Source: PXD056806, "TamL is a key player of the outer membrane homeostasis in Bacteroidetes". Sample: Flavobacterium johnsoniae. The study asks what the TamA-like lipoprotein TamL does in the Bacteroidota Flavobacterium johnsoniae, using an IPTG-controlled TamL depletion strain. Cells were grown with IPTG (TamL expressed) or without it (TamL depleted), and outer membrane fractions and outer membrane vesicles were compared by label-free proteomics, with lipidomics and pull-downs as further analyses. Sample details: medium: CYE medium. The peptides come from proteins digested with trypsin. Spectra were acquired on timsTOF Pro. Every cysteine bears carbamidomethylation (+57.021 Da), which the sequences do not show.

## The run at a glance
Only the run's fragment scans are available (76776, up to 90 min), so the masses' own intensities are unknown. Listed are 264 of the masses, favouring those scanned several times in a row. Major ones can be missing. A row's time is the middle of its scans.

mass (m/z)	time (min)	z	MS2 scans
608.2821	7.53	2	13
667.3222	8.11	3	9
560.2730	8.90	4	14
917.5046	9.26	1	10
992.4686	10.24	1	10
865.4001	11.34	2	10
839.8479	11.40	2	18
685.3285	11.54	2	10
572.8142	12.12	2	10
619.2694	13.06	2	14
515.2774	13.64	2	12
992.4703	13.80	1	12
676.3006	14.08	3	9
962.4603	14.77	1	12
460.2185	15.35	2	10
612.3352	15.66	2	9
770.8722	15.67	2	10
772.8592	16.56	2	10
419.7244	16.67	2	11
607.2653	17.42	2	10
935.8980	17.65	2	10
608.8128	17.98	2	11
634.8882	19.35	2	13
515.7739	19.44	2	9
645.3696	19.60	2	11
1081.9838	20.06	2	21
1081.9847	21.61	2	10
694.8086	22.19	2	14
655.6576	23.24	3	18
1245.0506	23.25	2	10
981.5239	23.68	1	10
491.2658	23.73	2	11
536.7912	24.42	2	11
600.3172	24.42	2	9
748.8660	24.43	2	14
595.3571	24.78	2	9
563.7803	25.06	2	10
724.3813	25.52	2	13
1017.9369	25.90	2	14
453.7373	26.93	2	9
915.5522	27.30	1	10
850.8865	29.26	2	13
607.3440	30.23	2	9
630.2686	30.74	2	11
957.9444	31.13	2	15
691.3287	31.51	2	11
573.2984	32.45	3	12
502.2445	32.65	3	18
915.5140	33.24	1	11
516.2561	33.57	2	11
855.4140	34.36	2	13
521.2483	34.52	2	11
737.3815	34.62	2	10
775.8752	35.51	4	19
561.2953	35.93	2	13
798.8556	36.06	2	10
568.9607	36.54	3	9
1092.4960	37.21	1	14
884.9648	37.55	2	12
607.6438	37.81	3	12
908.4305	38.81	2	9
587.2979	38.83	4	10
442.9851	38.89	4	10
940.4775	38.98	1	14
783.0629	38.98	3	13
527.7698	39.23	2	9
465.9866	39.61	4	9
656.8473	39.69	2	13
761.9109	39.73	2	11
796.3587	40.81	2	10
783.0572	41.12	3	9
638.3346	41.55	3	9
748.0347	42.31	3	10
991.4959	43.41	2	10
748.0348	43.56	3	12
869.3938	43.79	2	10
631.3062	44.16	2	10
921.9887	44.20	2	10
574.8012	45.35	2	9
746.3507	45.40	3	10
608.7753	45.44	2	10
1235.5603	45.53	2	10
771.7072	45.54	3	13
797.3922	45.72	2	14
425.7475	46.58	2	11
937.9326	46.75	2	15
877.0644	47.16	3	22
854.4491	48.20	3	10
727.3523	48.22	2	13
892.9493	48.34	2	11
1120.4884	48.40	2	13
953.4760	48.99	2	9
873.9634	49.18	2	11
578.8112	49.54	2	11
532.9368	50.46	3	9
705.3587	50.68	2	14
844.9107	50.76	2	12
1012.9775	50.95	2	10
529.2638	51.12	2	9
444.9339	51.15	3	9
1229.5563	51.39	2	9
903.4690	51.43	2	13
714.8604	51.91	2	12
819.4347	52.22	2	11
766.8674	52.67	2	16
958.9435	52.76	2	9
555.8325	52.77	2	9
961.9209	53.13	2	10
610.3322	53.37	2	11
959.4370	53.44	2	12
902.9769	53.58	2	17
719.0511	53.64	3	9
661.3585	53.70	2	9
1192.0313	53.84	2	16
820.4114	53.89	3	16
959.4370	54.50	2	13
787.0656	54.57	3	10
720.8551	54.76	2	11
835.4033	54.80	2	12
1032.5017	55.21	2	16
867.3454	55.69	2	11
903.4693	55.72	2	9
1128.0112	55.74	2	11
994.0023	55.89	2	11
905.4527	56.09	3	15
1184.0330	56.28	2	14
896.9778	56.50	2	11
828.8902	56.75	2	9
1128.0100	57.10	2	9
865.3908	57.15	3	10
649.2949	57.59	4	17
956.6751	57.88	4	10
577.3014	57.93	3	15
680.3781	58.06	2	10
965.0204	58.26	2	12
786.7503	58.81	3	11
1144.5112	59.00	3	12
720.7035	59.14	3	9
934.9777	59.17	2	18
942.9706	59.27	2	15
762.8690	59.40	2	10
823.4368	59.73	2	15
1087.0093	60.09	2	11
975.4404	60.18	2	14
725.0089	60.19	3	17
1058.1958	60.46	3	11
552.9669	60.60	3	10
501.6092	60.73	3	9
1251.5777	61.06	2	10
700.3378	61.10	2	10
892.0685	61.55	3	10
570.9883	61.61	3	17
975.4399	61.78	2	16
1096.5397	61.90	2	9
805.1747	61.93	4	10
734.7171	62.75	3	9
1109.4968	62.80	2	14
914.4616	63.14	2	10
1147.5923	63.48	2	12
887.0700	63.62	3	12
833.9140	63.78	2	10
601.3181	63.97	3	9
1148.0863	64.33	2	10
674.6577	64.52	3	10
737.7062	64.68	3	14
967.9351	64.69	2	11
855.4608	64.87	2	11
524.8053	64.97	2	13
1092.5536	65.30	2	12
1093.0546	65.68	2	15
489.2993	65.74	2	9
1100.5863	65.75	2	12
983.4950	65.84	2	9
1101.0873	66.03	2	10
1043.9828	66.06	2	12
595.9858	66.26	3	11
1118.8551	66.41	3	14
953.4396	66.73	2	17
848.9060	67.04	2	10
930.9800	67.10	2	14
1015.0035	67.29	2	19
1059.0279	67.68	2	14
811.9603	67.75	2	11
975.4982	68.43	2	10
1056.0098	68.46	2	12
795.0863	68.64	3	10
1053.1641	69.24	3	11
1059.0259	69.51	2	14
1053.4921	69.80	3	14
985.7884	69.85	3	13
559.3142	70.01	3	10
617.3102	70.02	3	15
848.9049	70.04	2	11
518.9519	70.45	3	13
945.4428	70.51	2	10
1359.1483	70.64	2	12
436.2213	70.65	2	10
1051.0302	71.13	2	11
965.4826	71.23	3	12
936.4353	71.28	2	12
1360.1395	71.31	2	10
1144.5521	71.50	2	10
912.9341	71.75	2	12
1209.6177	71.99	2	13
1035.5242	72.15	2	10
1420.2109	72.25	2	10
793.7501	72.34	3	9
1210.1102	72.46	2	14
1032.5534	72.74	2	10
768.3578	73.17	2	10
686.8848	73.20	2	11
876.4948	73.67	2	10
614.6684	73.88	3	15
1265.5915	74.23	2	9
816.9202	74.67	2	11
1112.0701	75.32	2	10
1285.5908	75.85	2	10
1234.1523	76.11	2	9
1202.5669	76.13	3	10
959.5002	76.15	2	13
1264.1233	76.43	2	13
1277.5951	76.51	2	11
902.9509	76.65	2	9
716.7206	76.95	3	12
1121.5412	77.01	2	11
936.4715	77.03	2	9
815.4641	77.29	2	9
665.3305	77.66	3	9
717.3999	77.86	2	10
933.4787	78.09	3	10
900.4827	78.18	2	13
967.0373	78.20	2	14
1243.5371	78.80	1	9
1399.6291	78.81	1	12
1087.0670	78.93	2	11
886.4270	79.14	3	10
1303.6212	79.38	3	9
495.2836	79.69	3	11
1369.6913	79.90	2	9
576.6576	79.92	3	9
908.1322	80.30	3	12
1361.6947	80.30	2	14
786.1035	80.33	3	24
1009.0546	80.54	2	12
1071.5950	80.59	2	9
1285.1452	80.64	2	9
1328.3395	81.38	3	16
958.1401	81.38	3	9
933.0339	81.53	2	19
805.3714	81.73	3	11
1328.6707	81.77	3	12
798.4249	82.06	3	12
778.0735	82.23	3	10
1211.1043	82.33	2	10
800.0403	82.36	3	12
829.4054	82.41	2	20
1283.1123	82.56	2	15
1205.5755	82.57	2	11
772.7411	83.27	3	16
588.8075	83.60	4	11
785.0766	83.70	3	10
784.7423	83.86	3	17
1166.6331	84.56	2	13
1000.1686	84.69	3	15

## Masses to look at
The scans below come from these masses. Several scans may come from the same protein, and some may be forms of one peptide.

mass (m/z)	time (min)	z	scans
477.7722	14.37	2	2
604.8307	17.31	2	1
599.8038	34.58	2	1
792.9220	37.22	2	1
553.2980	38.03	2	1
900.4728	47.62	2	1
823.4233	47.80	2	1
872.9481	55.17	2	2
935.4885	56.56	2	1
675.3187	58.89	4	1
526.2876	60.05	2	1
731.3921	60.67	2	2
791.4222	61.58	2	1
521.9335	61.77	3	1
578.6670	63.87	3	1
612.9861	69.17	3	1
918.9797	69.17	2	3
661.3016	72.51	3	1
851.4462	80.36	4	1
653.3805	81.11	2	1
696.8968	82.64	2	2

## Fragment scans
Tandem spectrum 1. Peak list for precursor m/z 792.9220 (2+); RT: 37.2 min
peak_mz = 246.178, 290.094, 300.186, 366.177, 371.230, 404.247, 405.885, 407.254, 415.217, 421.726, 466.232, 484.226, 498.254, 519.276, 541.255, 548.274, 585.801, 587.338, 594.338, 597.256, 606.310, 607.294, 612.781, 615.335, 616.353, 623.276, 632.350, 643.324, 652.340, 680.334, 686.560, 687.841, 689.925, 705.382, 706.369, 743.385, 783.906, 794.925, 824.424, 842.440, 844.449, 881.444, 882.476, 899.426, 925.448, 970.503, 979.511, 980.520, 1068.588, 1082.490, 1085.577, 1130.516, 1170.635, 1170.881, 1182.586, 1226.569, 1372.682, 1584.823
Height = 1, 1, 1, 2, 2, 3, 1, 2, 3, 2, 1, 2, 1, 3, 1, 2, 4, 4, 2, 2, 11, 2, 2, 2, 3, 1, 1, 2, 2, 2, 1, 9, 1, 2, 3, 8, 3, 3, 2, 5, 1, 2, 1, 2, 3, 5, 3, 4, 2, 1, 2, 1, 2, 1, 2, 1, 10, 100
Fragment assignments: y2 (246.178); b3 (300.186); y4 (404.247); b4 (415.217); y8(2+) (421.726); y5 (519.276); y11(2+) (585.801); a6 (587.338); y6 (606.310); b6 (615.335); y12(2+) (643.324); y7 (705.382); b7 (743.385); precursor-H2O(2+) (783.906); y8-H2O (824.424); y8 (842.440); y9 (970.503); b9 (979.511); b9 13C (980.520); y13 (1372.682); precursor (1584.823)
Assignment: VLSDSIQHVSDSAVK - 90%
From: Restriction modification system DNA specificity domain protein (Fjoh_4394, A5FBL2)

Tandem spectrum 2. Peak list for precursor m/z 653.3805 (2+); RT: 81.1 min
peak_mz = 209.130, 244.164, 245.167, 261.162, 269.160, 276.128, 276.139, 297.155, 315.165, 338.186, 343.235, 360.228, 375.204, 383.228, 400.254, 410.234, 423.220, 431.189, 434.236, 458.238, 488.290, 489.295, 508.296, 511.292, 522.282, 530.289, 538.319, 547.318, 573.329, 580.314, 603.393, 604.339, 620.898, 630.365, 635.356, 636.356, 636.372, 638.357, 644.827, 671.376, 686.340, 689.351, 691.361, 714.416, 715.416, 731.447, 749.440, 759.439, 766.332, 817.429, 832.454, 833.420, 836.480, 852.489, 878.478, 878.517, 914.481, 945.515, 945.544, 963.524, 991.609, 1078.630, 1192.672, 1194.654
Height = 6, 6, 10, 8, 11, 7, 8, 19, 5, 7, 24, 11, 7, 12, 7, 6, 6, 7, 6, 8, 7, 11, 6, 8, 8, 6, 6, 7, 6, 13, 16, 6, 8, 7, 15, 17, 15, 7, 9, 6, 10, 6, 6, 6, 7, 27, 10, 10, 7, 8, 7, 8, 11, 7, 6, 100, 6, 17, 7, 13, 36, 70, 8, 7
Fragment assignments: y2 (244.164); int(IF) (261.162); b3-H2O (297.155); b3 (315.165); y3 (343.235); int(FLV) (360.228); b4-H2O (410.234); int(QFLV) (488.290); y5 (603.393); b6-NH3 (686.340); y6-NH3 (714.416); y6 (731.447); b7-NH3 (833.420); y7 (878.517); b8-H2O (945.515); b8 (963.524); y8 (991.609); y9 (1078.630); y10 (1192.672)
Assignment: INSIFQFLVPK - 99%
From: Phosphate transport regulator (SAMN05444388_105325, A0A1M7BC86)

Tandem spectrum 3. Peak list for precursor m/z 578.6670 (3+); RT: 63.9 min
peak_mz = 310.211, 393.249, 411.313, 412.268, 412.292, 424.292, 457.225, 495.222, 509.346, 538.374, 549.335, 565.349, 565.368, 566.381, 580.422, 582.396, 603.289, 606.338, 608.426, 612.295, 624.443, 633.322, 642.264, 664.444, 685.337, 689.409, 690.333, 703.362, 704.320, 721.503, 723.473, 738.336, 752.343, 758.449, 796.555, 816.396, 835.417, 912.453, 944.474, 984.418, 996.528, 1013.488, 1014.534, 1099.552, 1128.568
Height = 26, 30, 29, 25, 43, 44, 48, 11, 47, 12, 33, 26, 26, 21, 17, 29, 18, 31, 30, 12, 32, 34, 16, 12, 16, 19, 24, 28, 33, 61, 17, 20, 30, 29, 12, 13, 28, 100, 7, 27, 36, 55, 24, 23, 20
Fragment assignments: int(PVI) (310.211); b4 (412.292); int(KVPV) (424.292); b5 (509.346); b7 (721.503); y7 (912.453); y8 (1013.488)
Assignment: ALKVPVITPDFKDYK - 90%
From: UPF0246 protein Fjoh_4905 (Fjoh_4905, A5FA67)

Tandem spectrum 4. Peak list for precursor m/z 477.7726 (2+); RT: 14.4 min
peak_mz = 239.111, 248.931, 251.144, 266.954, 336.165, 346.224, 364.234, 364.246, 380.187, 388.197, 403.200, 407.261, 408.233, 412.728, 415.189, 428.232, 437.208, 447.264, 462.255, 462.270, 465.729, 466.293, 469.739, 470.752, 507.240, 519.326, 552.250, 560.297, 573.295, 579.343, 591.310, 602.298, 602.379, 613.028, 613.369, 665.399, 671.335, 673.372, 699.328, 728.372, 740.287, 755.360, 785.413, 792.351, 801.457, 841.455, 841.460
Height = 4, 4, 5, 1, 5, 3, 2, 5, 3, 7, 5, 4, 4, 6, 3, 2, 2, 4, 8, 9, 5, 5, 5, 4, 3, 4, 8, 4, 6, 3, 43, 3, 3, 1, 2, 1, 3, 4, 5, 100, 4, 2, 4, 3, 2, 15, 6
Fragment assignments: b3-H2O (346.224); b3 (364.234); y4 (462.270); y5-H2O (573.295); y5 (591.310); y6 (728.372); y7 (841.455)
Assignment: LIHESISR - 98%
From: 4-hydroxy-tetrahydrodipicolinate reductase (BKM63_15595, A0A1J7CHR6)

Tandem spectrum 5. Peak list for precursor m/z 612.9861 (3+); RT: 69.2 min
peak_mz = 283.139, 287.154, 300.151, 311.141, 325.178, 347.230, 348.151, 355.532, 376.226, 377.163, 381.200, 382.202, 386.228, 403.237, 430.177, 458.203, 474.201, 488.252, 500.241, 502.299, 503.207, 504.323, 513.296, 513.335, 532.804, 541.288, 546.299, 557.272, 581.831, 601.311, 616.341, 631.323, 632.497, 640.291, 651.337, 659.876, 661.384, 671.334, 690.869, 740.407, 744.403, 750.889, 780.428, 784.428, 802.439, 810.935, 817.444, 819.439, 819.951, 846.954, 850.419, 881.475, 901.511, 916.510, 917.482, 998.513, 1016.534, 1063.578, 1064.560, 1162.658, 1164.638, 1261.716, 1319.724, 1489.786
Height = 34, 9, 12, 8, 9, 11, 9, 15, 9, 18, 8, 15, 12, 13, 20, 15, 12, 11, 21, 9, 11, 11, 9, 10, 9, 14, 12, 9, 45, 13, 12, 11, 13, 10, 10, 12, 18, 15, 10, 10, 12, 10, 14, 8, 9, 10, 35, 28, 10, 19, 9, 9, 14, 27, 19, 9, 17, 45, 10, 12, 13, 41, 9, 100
Fragment assignments: b3 (348.151); int(GVVF) (403.237); y15(3+) (546.299); y10(2+) (581.831); y12(2+) (659.876); y7 (817.444); y8 (916.510); y9 (1063.578); y10 (1162.658); y11 (1261.716); y14 (1489.786)
Assignment: EAFGNGVVFVAENLKDK - 90%
From: 4-hydroxy-tetrahydrodipicolinate reductase (BKM63_15595, A0A1J7CHR6)

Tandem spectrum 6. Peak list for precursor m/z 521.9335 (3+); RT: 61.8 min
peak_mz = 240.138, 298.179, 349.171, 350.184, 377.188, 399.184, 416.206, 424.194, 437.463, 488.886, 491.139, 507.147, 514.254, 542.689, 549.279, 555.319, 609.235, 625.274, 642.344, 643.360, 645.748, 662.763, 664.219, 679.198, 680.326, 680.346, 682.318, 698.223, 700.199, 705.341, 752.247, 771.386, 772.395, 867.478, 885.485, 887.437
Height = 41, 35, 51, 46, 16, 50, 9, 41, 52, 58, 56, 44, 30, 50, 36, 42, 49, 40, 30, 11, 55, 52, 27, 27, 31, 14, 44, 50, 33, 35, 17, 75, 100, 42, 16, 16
Fragment assignments: y3 (349.171); b7-H2O(2+) (377.188); b6 (642.344); y6 (680.326); b7 (771.386)
Assignment: KPSELSELMSISDK - 90%
From: UPF0246 protein Fjoh_4905 (Fjoh_4905, A5FA67)

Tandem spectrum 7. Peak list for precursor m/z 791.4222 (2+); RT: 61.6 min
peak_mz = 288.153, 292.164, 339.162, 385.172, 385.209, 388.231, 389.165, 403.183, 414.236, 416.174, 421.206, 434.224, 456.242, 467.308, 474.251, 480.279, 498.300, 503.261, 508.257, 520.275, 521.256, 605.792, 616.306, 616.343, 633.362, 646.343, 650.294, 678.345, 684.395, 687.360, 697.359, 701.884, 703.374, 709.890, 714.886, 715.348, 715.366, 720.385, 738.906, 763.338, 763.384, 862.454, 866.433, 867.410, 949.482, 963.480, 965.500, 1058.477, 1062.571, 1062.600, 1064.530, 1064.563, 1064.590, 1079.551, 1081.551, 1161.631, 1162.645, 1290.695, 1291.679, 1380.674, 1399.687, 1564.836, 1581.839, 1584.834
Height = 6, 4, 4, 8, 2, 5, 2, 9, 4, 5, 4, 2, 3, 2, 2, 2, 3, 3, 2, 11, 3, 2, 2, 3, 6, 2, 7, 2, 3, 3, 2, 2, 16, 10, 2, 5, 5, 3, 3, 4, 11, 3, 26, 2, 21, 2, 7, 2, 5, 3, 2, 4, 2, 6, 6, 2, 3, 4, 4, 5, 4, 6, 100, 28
Fragment assignments: b2 (292.164); int(ESAT) (389.165); b3 (421.206); y4 (434.224); b4 (520.275); y5 (521.256); b5-NH3 (616.343); b5 (633.362); y6 (650.294); b6-NH3 (703.374); y13(2+) (709.890); b6 (720.385); y7 (763.384); y8 (862.454); y9 (949.482); y10 (1062.571); y11 (1161.631); y12 (1290.695); precursor (1581.839)
Assignment: YKEVLSVLESATDK - 99%
From: Phosphate transport regulator (SAMN05444388_105325, A0A1M7BC86)
Probably co-isolated: SLSDVNVYSIDNVR (2+), giving b3 (288.153); y3 (388.231); b4 (403.183); b7 (715.366); y7 (866.433); y8 (965.500); y9 (1079.551); y12 (1380.674)

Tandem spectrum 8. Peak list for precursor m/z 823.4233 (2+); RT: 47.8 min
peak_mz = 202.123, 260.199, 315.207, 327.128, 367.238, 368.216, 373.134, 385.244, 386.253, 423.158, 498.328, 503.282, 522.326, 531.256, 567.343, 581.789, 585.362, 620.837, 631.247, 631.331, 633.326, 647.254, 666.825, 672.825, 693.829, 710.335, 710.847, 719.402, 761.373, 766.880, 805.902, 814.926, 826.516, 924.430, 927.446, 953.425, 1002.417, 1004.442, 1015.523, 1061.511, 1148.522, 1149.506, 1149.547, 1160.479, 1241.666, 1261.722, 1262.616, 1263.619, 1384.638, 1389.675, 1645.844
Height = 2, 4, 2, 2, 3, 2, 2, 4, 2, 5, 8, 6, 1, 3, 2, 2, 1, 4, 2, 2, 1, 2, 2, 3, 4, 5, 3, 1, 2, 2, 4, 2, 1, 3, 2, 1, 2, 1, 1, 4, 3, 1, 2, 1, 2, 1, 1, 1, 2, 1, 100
Fragment assignments: y2 (260.199); b4-H2O (367.238); int(EEN) (373.134); b4 (385.244); b5 (498.328); y4 (503.282); y8(2+) (531.256); b6-H2O (567.343); b6 (585.362); y11(2+) (666.825); b12(2+) (693.829); y12(2+) (710.335); y6 (761.373); y13(2+) (766.880); y7 (924.430); y9 (1148.522); precursor (1645.844)
Assignment: IISAISHYEENELK - 99%
From: 4-hydroxy-tetrahydrodipicolinate reductase (BKM63_15595, A0A1J7CHR6)

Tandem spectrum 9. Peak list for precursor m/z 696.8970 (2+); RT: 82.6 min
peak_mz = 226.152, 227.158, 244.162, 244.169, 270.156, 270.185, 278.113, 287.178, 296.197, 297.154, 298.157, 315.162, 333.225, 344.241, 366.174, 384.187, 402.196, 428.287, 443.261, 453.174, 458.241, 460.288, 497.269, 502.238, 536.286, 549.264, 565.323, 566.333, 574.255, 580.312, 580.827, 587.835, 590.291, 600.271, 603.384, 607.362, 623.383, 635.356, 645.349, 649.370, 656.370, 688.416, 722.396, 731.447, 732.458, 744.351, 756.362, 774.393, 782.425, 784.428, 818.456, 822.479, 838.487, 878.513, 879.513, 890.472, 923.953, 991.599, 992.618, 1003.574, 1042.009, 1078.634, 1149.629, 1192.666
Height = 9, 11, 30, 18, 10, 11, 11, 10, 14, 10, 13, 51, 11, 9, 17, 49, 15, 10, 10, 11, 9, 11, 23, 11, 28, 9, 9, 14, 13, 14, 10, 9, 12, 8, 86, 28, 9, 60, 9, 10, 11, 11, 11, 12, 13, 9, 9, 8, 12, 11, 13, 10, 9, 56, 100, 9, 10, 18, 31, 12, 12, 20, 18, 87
Compared with scan 2, the neutral mass is about 87.03 Da heavier. Shared peaks include scan 2's y2, y5, y6, y7, y8, y9 and y10. Moved by the same mass: that scan's b3 to 402.196 (b4 here).
Fragment assignments: y2 (244.169); b3-H2O (297.154); b3 (315.162); b4-H2O (384.187); b4 (402.196); b5-H2O (497.269); int(IFQF) (536.286); y10-H2O(2+) (587.835); y5 (603.384); y6 (731.447); y7 (878.513); y8 (991.599); y9 (1078.634); b10 (1149.629); y10 (1192.666)
Assignment: SINSIFQFLVPK - 99%
From: Phosphate transport regulator (SAMN05444388_105325, A0A1M7BC86)

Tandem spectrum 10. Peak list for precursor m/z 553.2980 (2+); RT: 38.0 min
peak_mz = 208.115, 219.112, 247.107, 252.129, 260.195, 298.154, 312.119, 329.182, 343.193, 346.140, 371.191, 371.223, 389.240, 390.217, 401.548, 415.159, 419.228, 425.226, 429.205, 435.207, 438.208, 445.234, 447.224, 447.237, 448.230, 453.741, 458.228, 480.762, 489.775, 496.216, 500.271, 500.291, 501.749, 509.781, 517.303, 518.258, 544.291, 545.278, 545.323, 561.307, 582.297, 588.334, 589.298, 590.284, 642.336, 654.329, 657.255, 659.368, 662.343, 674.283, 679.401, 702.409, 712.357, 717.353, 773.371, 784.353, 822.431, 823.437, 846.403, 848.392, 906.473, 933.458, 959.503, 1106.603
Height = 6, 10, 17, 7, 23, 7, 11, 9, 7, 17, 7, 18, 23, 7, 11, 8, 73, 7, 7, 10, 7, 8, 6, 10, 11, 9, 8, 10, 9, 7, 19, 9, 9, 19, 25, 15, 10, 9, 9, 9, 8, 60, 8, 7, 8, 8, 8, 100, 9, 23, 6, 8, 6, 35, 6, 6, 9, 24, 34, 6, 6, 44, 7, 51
Fragment assignments: none
Assignment: not identified

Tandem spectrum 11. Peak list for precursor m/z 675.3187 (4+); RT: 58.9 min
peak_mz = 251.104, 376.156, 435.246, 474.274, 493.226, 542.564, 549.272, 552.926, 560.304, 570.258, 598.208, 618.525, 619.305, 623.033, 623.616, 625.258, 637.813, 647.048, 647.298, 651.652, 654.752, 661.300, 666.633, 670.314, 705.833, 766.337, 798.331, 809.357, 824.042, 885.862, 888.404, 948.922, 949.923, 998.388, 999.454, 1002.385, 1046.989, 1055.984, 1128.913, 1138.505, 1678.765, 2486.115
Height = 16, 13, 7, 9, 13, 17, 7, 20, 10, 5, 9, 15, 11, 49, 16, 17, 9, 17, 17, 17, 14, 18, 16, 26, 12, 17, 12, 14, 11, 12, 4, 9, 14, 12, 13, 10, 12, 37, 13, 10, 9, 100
Fragment assignments: y7 (619.305); y23(4+) (647.048); y23(4+) 13C (647.298); y18(3+) (666.633); y13(2+) (705.833); y17(2+) (948.922); y18(2+) (999.454); y19-H2O(2+) (1046.989); y19(2+) (1055.984); y22 (2486.115)
Assignment: IVPDYLTQDNEHCLIMHADGAGTK - 90%
From: Phosphoribosylformylglycinamidine cyclo-ligase (SAMN05444388_105101, A0A1M5NRL6)

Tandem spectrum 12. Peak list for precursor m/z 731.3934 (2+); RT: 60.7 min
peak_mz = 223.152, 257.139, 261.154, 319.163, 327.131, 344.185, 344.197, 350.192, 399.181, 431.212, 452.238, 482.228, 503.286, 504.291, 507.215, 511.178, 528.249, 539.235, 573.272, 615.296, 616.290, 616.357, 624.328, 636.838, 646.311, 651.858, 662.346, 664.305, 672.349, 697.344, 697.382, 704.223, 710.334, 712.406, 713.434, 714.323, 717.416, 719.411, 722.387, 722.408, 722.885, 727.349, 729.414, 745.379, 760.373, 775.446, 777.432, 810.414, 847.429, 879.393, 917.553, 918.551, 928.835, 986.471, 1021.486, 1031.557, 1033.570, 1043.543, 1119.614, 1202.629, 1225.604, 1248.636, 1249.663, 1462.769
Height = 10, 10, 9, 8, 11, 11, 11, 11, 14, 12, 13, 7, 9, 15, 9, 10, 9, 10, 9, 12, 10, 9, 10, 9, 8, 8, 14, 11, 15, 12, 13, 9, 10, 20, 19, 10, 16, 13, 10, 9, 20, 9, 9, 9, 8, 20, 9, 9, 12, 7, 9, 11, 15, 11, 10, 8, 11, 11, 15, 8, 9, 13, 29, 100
Fragment assignments: y2 (261.154); b3 (344.185); b4 (431.212); y4 (503.286); y5 (616.357); y11(2+) (624.328); y12-NH3(2+) (672.349); y6 (717.416); precursor-H2O(2+) (722.387); precursor-NH3(2+) (722.885); b7-H2O (727.349); b7 (745.379); y9 (1031.557)
Assignment: TLESNSLTILENK - 99%
From: Aldose 1-epimerase (Fjoh_3438, A5FEB3)

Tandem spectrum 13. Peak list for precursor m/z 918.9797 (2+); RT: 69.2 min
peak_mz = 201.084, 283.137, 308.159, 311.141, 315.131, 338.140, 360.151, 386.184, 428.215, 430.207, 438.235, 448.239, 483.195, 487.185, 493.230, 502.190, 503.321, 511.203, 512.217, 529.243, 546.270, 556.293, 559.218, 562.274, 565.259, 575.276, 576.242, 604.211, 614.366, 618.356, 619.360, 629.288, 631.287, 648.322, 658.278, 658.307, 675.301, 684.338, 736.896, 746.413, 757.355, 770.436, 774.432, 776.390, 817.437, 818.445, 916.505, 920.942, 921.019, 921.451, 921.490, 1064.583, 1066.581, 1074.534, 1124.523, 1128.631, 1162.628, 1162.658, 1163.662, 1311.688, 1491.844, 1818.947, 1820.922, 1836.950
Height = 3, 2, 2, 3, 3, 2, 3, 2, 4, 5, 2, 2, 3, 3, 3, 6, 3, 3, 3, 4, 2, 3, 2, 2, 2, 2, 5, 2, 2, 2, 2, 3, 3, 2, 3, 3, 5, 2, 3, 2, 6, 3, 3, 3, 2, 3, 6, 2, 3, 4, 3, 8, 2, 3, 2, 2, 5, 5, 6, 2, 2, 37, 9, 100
Same neutral mass as scan 5, in a different charge state and at about the same time. Shared peaks include that scan's y7, y8 and y10.
Fragment assignments: b2 (201.084); b5-NH3 (502.190); y4 (503.321); b6-NH3 (559.218); b6 (576.242); b7-NH3 (658.278); b7 (675.301); y14-NH3(2+) (736.896); y6 (746.413); b8-NH3 (757.355); y7 (817.437); y8 (916.505); b9 (921.451); b11-NH3 (1074.534); y10 (1162.658); y10 13C (1163.662); precursor (1836.950)
Assignment: EAFGNGVVFVAENLKDK - 90%
From: 4-hydroxy-tetrahydrodipicolinate reductase (BKM63_15595, A0A1J7CHR6)

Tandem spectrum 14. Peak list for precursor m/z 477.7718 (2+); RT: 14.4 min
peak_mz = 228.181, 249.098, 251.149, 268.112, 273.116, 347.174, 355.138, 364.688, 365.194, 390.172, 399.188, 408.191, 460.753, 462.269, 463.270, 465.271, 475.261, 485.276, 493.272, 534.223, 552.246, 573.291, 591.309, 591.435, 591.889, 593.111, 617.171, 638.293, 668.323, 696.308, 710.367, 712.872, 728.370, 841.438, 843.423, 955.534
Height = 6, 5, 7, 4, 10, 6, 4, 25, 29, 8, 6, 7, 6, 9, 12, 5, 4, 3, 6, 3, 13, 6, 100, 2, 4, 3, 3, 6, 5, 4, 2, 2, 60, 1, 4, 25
The same precursor as scan 4 and at about the same time. Shared peaks include that scan's y4, y5, y6 and y7.
Fragment assignments: int(IH) (251.149); y6(2+) (364.688); y4 (462.269); b4-H2O (475.261); b4 (493.272); y5-H2O (573.291); y5 (591.309); y6-H2O (710.367); y6 (728.370); y7 (841.438)
Assignment: LIHESISR - 99%
From: 4-hydroxy-tetrahydrodipicolinate reductase (BKM63_15595, A0A1J7CHR6)

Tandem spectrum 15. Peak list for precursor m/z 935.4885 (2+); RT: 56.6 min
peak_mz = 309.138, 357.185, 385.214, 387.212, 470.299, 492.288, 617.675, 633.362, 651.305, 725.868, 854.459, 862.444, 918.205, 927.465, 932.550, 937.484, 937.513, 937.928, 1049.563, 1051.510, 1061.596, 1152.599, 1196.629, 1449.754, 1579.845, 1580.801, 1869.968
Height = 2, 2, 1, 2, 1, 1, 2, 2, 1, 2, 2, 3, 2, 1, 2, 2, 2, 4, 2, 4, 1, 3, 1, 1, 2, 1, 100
Against scan 7, the neutral mass is about 288.13 Da heavier. Shared peaks include that scan's b5. Moved by the same mass: that scan's y7 to 1051.510 (y9 here), y11 to 1449.754 (y13 here).
Fragment assignments: b5 (633.362); y5 (651.305); b15(2+) (862.444); b8 (932.550); y9 (1051.510); b9 (1061.596); y13 (1449.754); precursor (1869.968)
Assignment: YKEVLSVLESATDKCK - 90%
From: Phosphate transport regulator (SAMN05444388_105325, A0A1M7BC86)

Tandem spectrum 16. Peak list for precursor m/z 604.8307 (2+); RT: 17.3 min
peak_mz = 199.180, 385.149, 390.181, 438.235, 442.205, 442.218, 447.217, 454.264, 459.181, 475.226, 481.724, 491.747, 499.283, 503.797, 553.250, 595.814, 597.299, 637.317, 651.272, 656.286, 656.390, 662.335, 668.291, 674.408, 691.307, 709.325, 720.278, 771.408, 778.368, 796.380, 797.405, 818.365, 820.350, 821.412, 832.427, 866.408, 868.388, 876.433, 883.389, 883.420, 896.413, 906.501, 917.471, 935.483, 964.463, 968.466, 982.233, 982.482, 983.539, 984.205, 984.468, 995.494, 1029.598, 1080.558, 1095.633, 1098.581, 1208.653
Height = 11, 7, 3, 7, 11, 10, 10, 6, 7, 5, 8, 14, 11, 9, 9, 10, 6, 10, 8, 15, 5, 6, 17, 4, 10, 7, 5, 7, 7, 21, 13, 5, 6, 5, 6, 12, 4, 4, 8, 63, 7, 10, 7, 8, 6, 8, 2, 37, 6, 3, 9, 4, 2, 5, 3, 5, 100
Fragment assignments: a2 (199.180); y6-NH3(2+) (390.181); y3 (438.235); y7(2+) (442.205); y8(2+) (491.747); precursor-H2O(2+) (595.814); y5-NH3 (651.272); b6 (656.390); y5 (668.291); y6-H2O (778.368); y6 (796.380); y7 (883.420); b8-NH3 (917.471); y8-H2O (964.463); y8 (982.482); precursor (1208.653)
Assignment: ILVSKDDYQK - 99%
From: TIGR02117 family protein (Fjoh_2468, A5FH21)

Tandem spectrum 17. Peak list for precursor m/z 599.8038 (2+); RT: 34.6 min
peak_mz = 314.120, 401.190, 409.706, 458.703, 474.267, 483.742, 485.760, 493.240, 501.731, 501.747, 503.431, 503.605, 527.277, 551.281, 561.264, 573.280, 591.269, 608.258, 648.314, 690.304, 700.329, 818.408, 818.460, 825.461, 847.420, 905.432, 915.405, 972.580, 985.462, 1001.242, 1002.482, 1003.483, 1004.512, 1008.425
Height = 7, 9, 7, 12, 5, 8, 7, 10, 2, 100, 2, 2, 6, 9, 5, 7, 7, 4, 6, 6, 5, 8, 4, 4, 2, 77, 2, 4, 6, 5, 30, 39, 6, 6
Fragment assignments: y6-NH3(2+) (401.190); y6(2+) (409.706); y8-NH3(2+) (493.240); y8(2+) (501.747); y9(2+) (551.281); y4 (561.264); y5 (690.304); y6 (818.408); y7 (905.432); y8-NH3 (985.462); y8 (1002.482)
Assignment: PVPSKEEQER - 99%
From: Restriction modification system DNA specificity domain protein (Fjoh_4394, A5FBL2)

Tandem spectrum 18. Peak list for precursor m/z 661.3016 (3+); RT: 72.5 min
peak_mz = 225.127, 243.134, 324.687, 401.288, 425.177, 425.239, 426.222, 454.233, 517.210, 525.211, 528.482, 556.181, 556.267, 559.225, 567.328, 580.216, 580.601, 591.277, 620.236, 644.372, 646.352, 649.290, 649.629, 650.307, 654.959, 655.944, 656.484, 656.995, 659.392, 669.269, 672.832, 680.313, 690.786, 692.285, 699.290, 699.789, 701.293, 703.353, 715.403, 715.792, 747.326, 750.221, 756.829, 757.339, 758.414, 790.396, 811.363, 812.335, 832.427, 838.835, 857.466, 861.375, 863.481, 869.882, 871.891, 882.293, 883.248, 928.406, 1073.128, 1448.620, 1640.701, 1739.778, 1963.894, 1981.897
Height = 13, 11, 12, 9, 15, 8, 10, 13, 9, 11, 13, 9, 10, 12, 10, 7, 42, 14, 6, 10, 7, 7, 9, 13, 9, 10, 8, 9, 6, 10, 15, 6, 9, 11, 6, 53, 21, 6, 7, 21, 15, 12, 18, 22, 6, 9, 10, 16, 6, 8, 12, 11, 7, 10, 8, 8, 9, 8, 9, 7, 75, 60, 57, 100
Fragment assignments: none
Assignment: not identified

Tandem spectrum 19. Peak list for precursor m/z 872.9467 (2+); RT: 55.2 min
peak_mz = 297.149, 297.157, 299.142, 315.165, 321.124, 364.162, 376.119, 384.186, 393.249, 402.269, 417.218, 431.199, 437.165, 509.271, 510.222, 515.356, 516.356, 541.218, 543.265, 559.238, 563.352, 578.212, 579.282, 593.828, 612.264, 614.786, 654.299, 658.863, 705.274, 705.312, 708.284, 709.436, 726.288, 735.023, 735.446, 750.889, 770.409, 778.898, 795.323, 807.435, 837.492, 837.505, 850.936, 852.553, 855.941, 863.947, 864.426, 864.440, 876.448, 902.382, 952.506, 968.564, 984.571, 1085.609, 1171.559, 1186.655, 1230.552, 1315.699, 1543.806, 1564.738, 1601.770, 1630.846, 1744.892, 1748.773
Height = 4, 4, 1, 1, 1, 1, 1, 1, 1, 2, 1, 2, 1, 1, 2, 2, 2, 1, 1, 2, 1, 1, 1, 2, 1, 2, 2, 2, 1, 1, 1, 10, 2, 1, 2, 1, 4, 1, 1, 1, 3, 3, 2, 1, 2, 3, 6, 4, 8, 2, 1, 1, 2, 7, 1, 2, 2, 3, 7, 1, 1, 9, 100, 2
Fragment assignments: b3-H2O (297.157); b3 (315.165); y4 (402.269); y5 (515.356); b5-H2O (541.218); b5 (559.238); y11(2+) (593.828); y7 (709.436); y8 (837.492); precursor-H2O(2+) (863.947); precursor-NH3(2+) (864.440); y9 (984.571); y10 (1085.609); y11 (1186.655); b11 (1230.552); y12 (1315.699); y14 (1543.806); y15 (1630.846); precursor (1744.892)
Assignment: NSLDETTFQGHLLAAK - 95%
From: Lnb N-terminal periplasmic domain-containing protein (Fjoh_0289, A5FN95)

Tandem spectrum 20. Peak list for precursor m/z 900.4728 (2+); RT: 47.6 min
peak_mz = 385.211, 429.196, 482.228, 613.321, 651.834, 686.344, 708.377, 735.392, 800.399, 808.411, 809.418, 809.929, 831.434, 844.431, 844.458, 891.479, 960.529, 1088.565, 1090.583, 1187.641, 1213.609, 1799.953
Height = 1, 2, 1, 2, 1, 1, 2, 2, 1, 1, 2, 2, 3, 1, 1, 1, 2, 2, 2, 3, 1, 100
Fragment assignments: b4 (385.211); b6 (613.321); y11(2+) (651.834); y12(2+) (708.377); y13-NH3(2+) (735.392); y14(2+) (808.411); y7 (831.434); precursor-H2O(2+) (891.479); y9 (1088.565); y10 (1187.641); precursor (1799.953)
Assignment: IAEALDVEKENINSVR - 90%
From: 4-hydroxy-tetrahydrodipicolinate reductase (BKM63_15595, A0A1J7CHR6)

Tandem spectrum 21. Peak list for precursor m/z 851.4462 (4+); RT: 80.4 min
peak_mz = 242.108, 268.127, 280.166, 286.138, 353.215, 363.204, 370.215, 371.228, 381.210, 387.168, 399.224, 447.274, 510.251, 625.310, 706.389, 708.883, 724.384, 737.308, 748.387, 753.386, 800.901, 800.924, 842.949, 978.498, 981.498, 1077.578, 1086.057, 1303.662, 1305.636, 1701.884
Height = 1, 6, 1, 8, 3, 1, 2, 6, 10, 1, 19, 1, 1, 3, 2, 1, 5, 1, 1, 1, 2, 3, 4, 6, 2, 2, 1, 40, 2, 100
Fragment assignments: none
Assignment: no confident match

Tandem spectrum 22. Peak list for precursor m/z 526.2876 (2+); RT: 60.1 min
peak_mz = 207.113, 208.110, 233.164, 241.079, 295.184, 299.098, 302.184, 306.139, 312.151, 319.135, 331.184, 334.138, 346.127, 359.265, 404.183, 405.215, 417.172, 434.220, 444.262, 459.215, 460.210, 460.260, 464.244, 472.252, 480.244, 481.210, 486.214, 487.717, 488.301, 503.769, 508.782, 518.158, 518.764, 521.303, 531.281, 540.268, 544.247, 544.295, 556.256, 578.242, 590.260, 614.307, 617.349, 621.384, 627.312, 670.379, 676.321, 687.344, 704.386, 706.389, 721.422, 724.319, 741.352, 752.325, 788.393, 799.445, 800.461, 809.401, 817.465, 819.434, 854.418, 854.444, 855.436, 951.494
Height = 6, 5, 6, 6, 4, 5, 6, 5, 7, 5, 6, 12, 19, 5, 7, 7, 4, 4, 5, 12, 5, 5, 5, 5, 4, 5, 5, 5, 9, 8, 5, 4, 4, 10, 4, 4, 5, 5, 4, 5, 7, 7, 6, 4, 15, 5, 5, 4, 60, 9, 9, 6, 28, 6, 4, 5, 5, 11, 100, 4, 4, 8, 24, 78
Fragment assignments: a2 (207.113); int(SEE) (346.127); y3 (359.265); y5 (617.349); y6 (704.386); y7 (817.465)
Assignment: SFLSEELVK - 99%
From: Restriction modification system DNA specificity domain protein (Fjoh_4394, A5FBL2)
Probably co-isolated: TPLNFGEFK (2+), giving y4 (480.244); y5 (627.312); y6 (741.352); y7 (854.444); y8 (951.494)

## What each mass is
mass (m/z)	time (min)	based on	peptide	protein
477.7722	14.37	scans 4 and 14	LIHESISR	4-hydroxy-tetrahydrodipicolinate reductase (A0A1J7CHR6)
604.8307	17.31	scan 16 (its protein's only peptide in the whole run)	ILVSKDDYQK	TIGR02117 family protein (A5FH21) (rests on one peptide)
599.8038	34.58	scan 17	PVPSKEEQER	Restriction modification system DNA specificity domain protein (A5FBL2)
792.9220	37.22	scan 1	VLSDSIQHVSDSAVK	Restriction modification system DNA specificity domain protein (A5FBL2)
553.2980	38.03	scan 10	no label	-
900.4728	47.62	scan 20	IAEALDVEKENINSVR	4-hydroxy-tetrahydrodipicolinate reductase (A0A1J7CHR6)
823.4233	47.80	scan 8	IISAISHYEENELK	4-hydroxy-tetrahydrodipicolinate reductase (A0A1J7CHR6)
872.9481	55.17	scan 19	NSLDETTFQGHLLAAK	Lnb N-terminal periplasmic domain-containing protein (A5FN95)
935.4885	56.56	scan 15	YKEVLSVLESATDKCK	Phosphate transport regulator (A0A1M7BC86)
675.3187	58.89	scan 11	IVPDYLTQDNEHCLIMHADGAGTK	Phosphoribosylformylglycinamidine cyclo-ligase (A0A1M5NRL6)
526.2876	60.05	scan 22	SFLSEELVK	Restriction modification system DNA specificity domain protein (A5FBL2)
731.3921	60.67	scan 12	TLESNSLTILENK	Aldose 1-epimerase (A5FEB3)
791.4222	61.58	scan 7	YKEVLSVLESATDK	Phosphate transport regulator (A0A1M7BC86)
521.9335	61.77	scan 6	KPSELSELMSISDK	Fjoh_4905
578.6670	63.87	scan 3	ALKVPVITPDFKDYK	Fjoh_4905
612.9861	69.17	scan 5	EAFGNGVVFVAENLKDK	4-hydroxy-tetrahydrodipicolinate reductase (A0A1J7CHR6)
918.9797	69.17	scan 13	EAFGNGVVFVAENLKDK	4-hydroxy-tetrahydrodipicolinate reductase (A0A1J7CHR6)
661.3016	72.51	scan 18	no label	-
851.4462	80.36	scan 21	no label	-
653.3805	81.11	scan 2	INSIFQFLVPK	Phosphate transport regulator (A0A1M7BC86)
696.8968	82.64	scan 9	SINSIFQFLVPK	Phosphate transport regulator (A0A1M7BC86)

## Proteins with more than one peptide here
- Scans 1, 17 and 22: 3 peptides of Restriction modification system DNA specificity domain protein (Fjoh_4394, A5FBL2). These scans cover residues 57-71, 261-269 and 359-368 of its 414 residues.
- Scans 2, 7, 9 and 15: 4 peptides of Phosphate transport regulator (SAMN05444388_105325, A0A1M7BC86). These scans cover residues 2-13 and 185-200 of its 214 residues.
- Scans 3 and 6: 2 peptides of UPF0246 protein Fjoh_4905 (Fjoh_4905, A5FA67). These scans cover residues 42-55 and 181-195 of its 252 residues.
- Scans 4, 5, 8, 13, 14 and 20: 4 peptides of 4-hydroxy-tetrahydrodipicolinate reductase (BKM63_15595, A0A1J7CHR6). These scans cover residues 99-112, 172-187 and 208-232 of its 249 residues.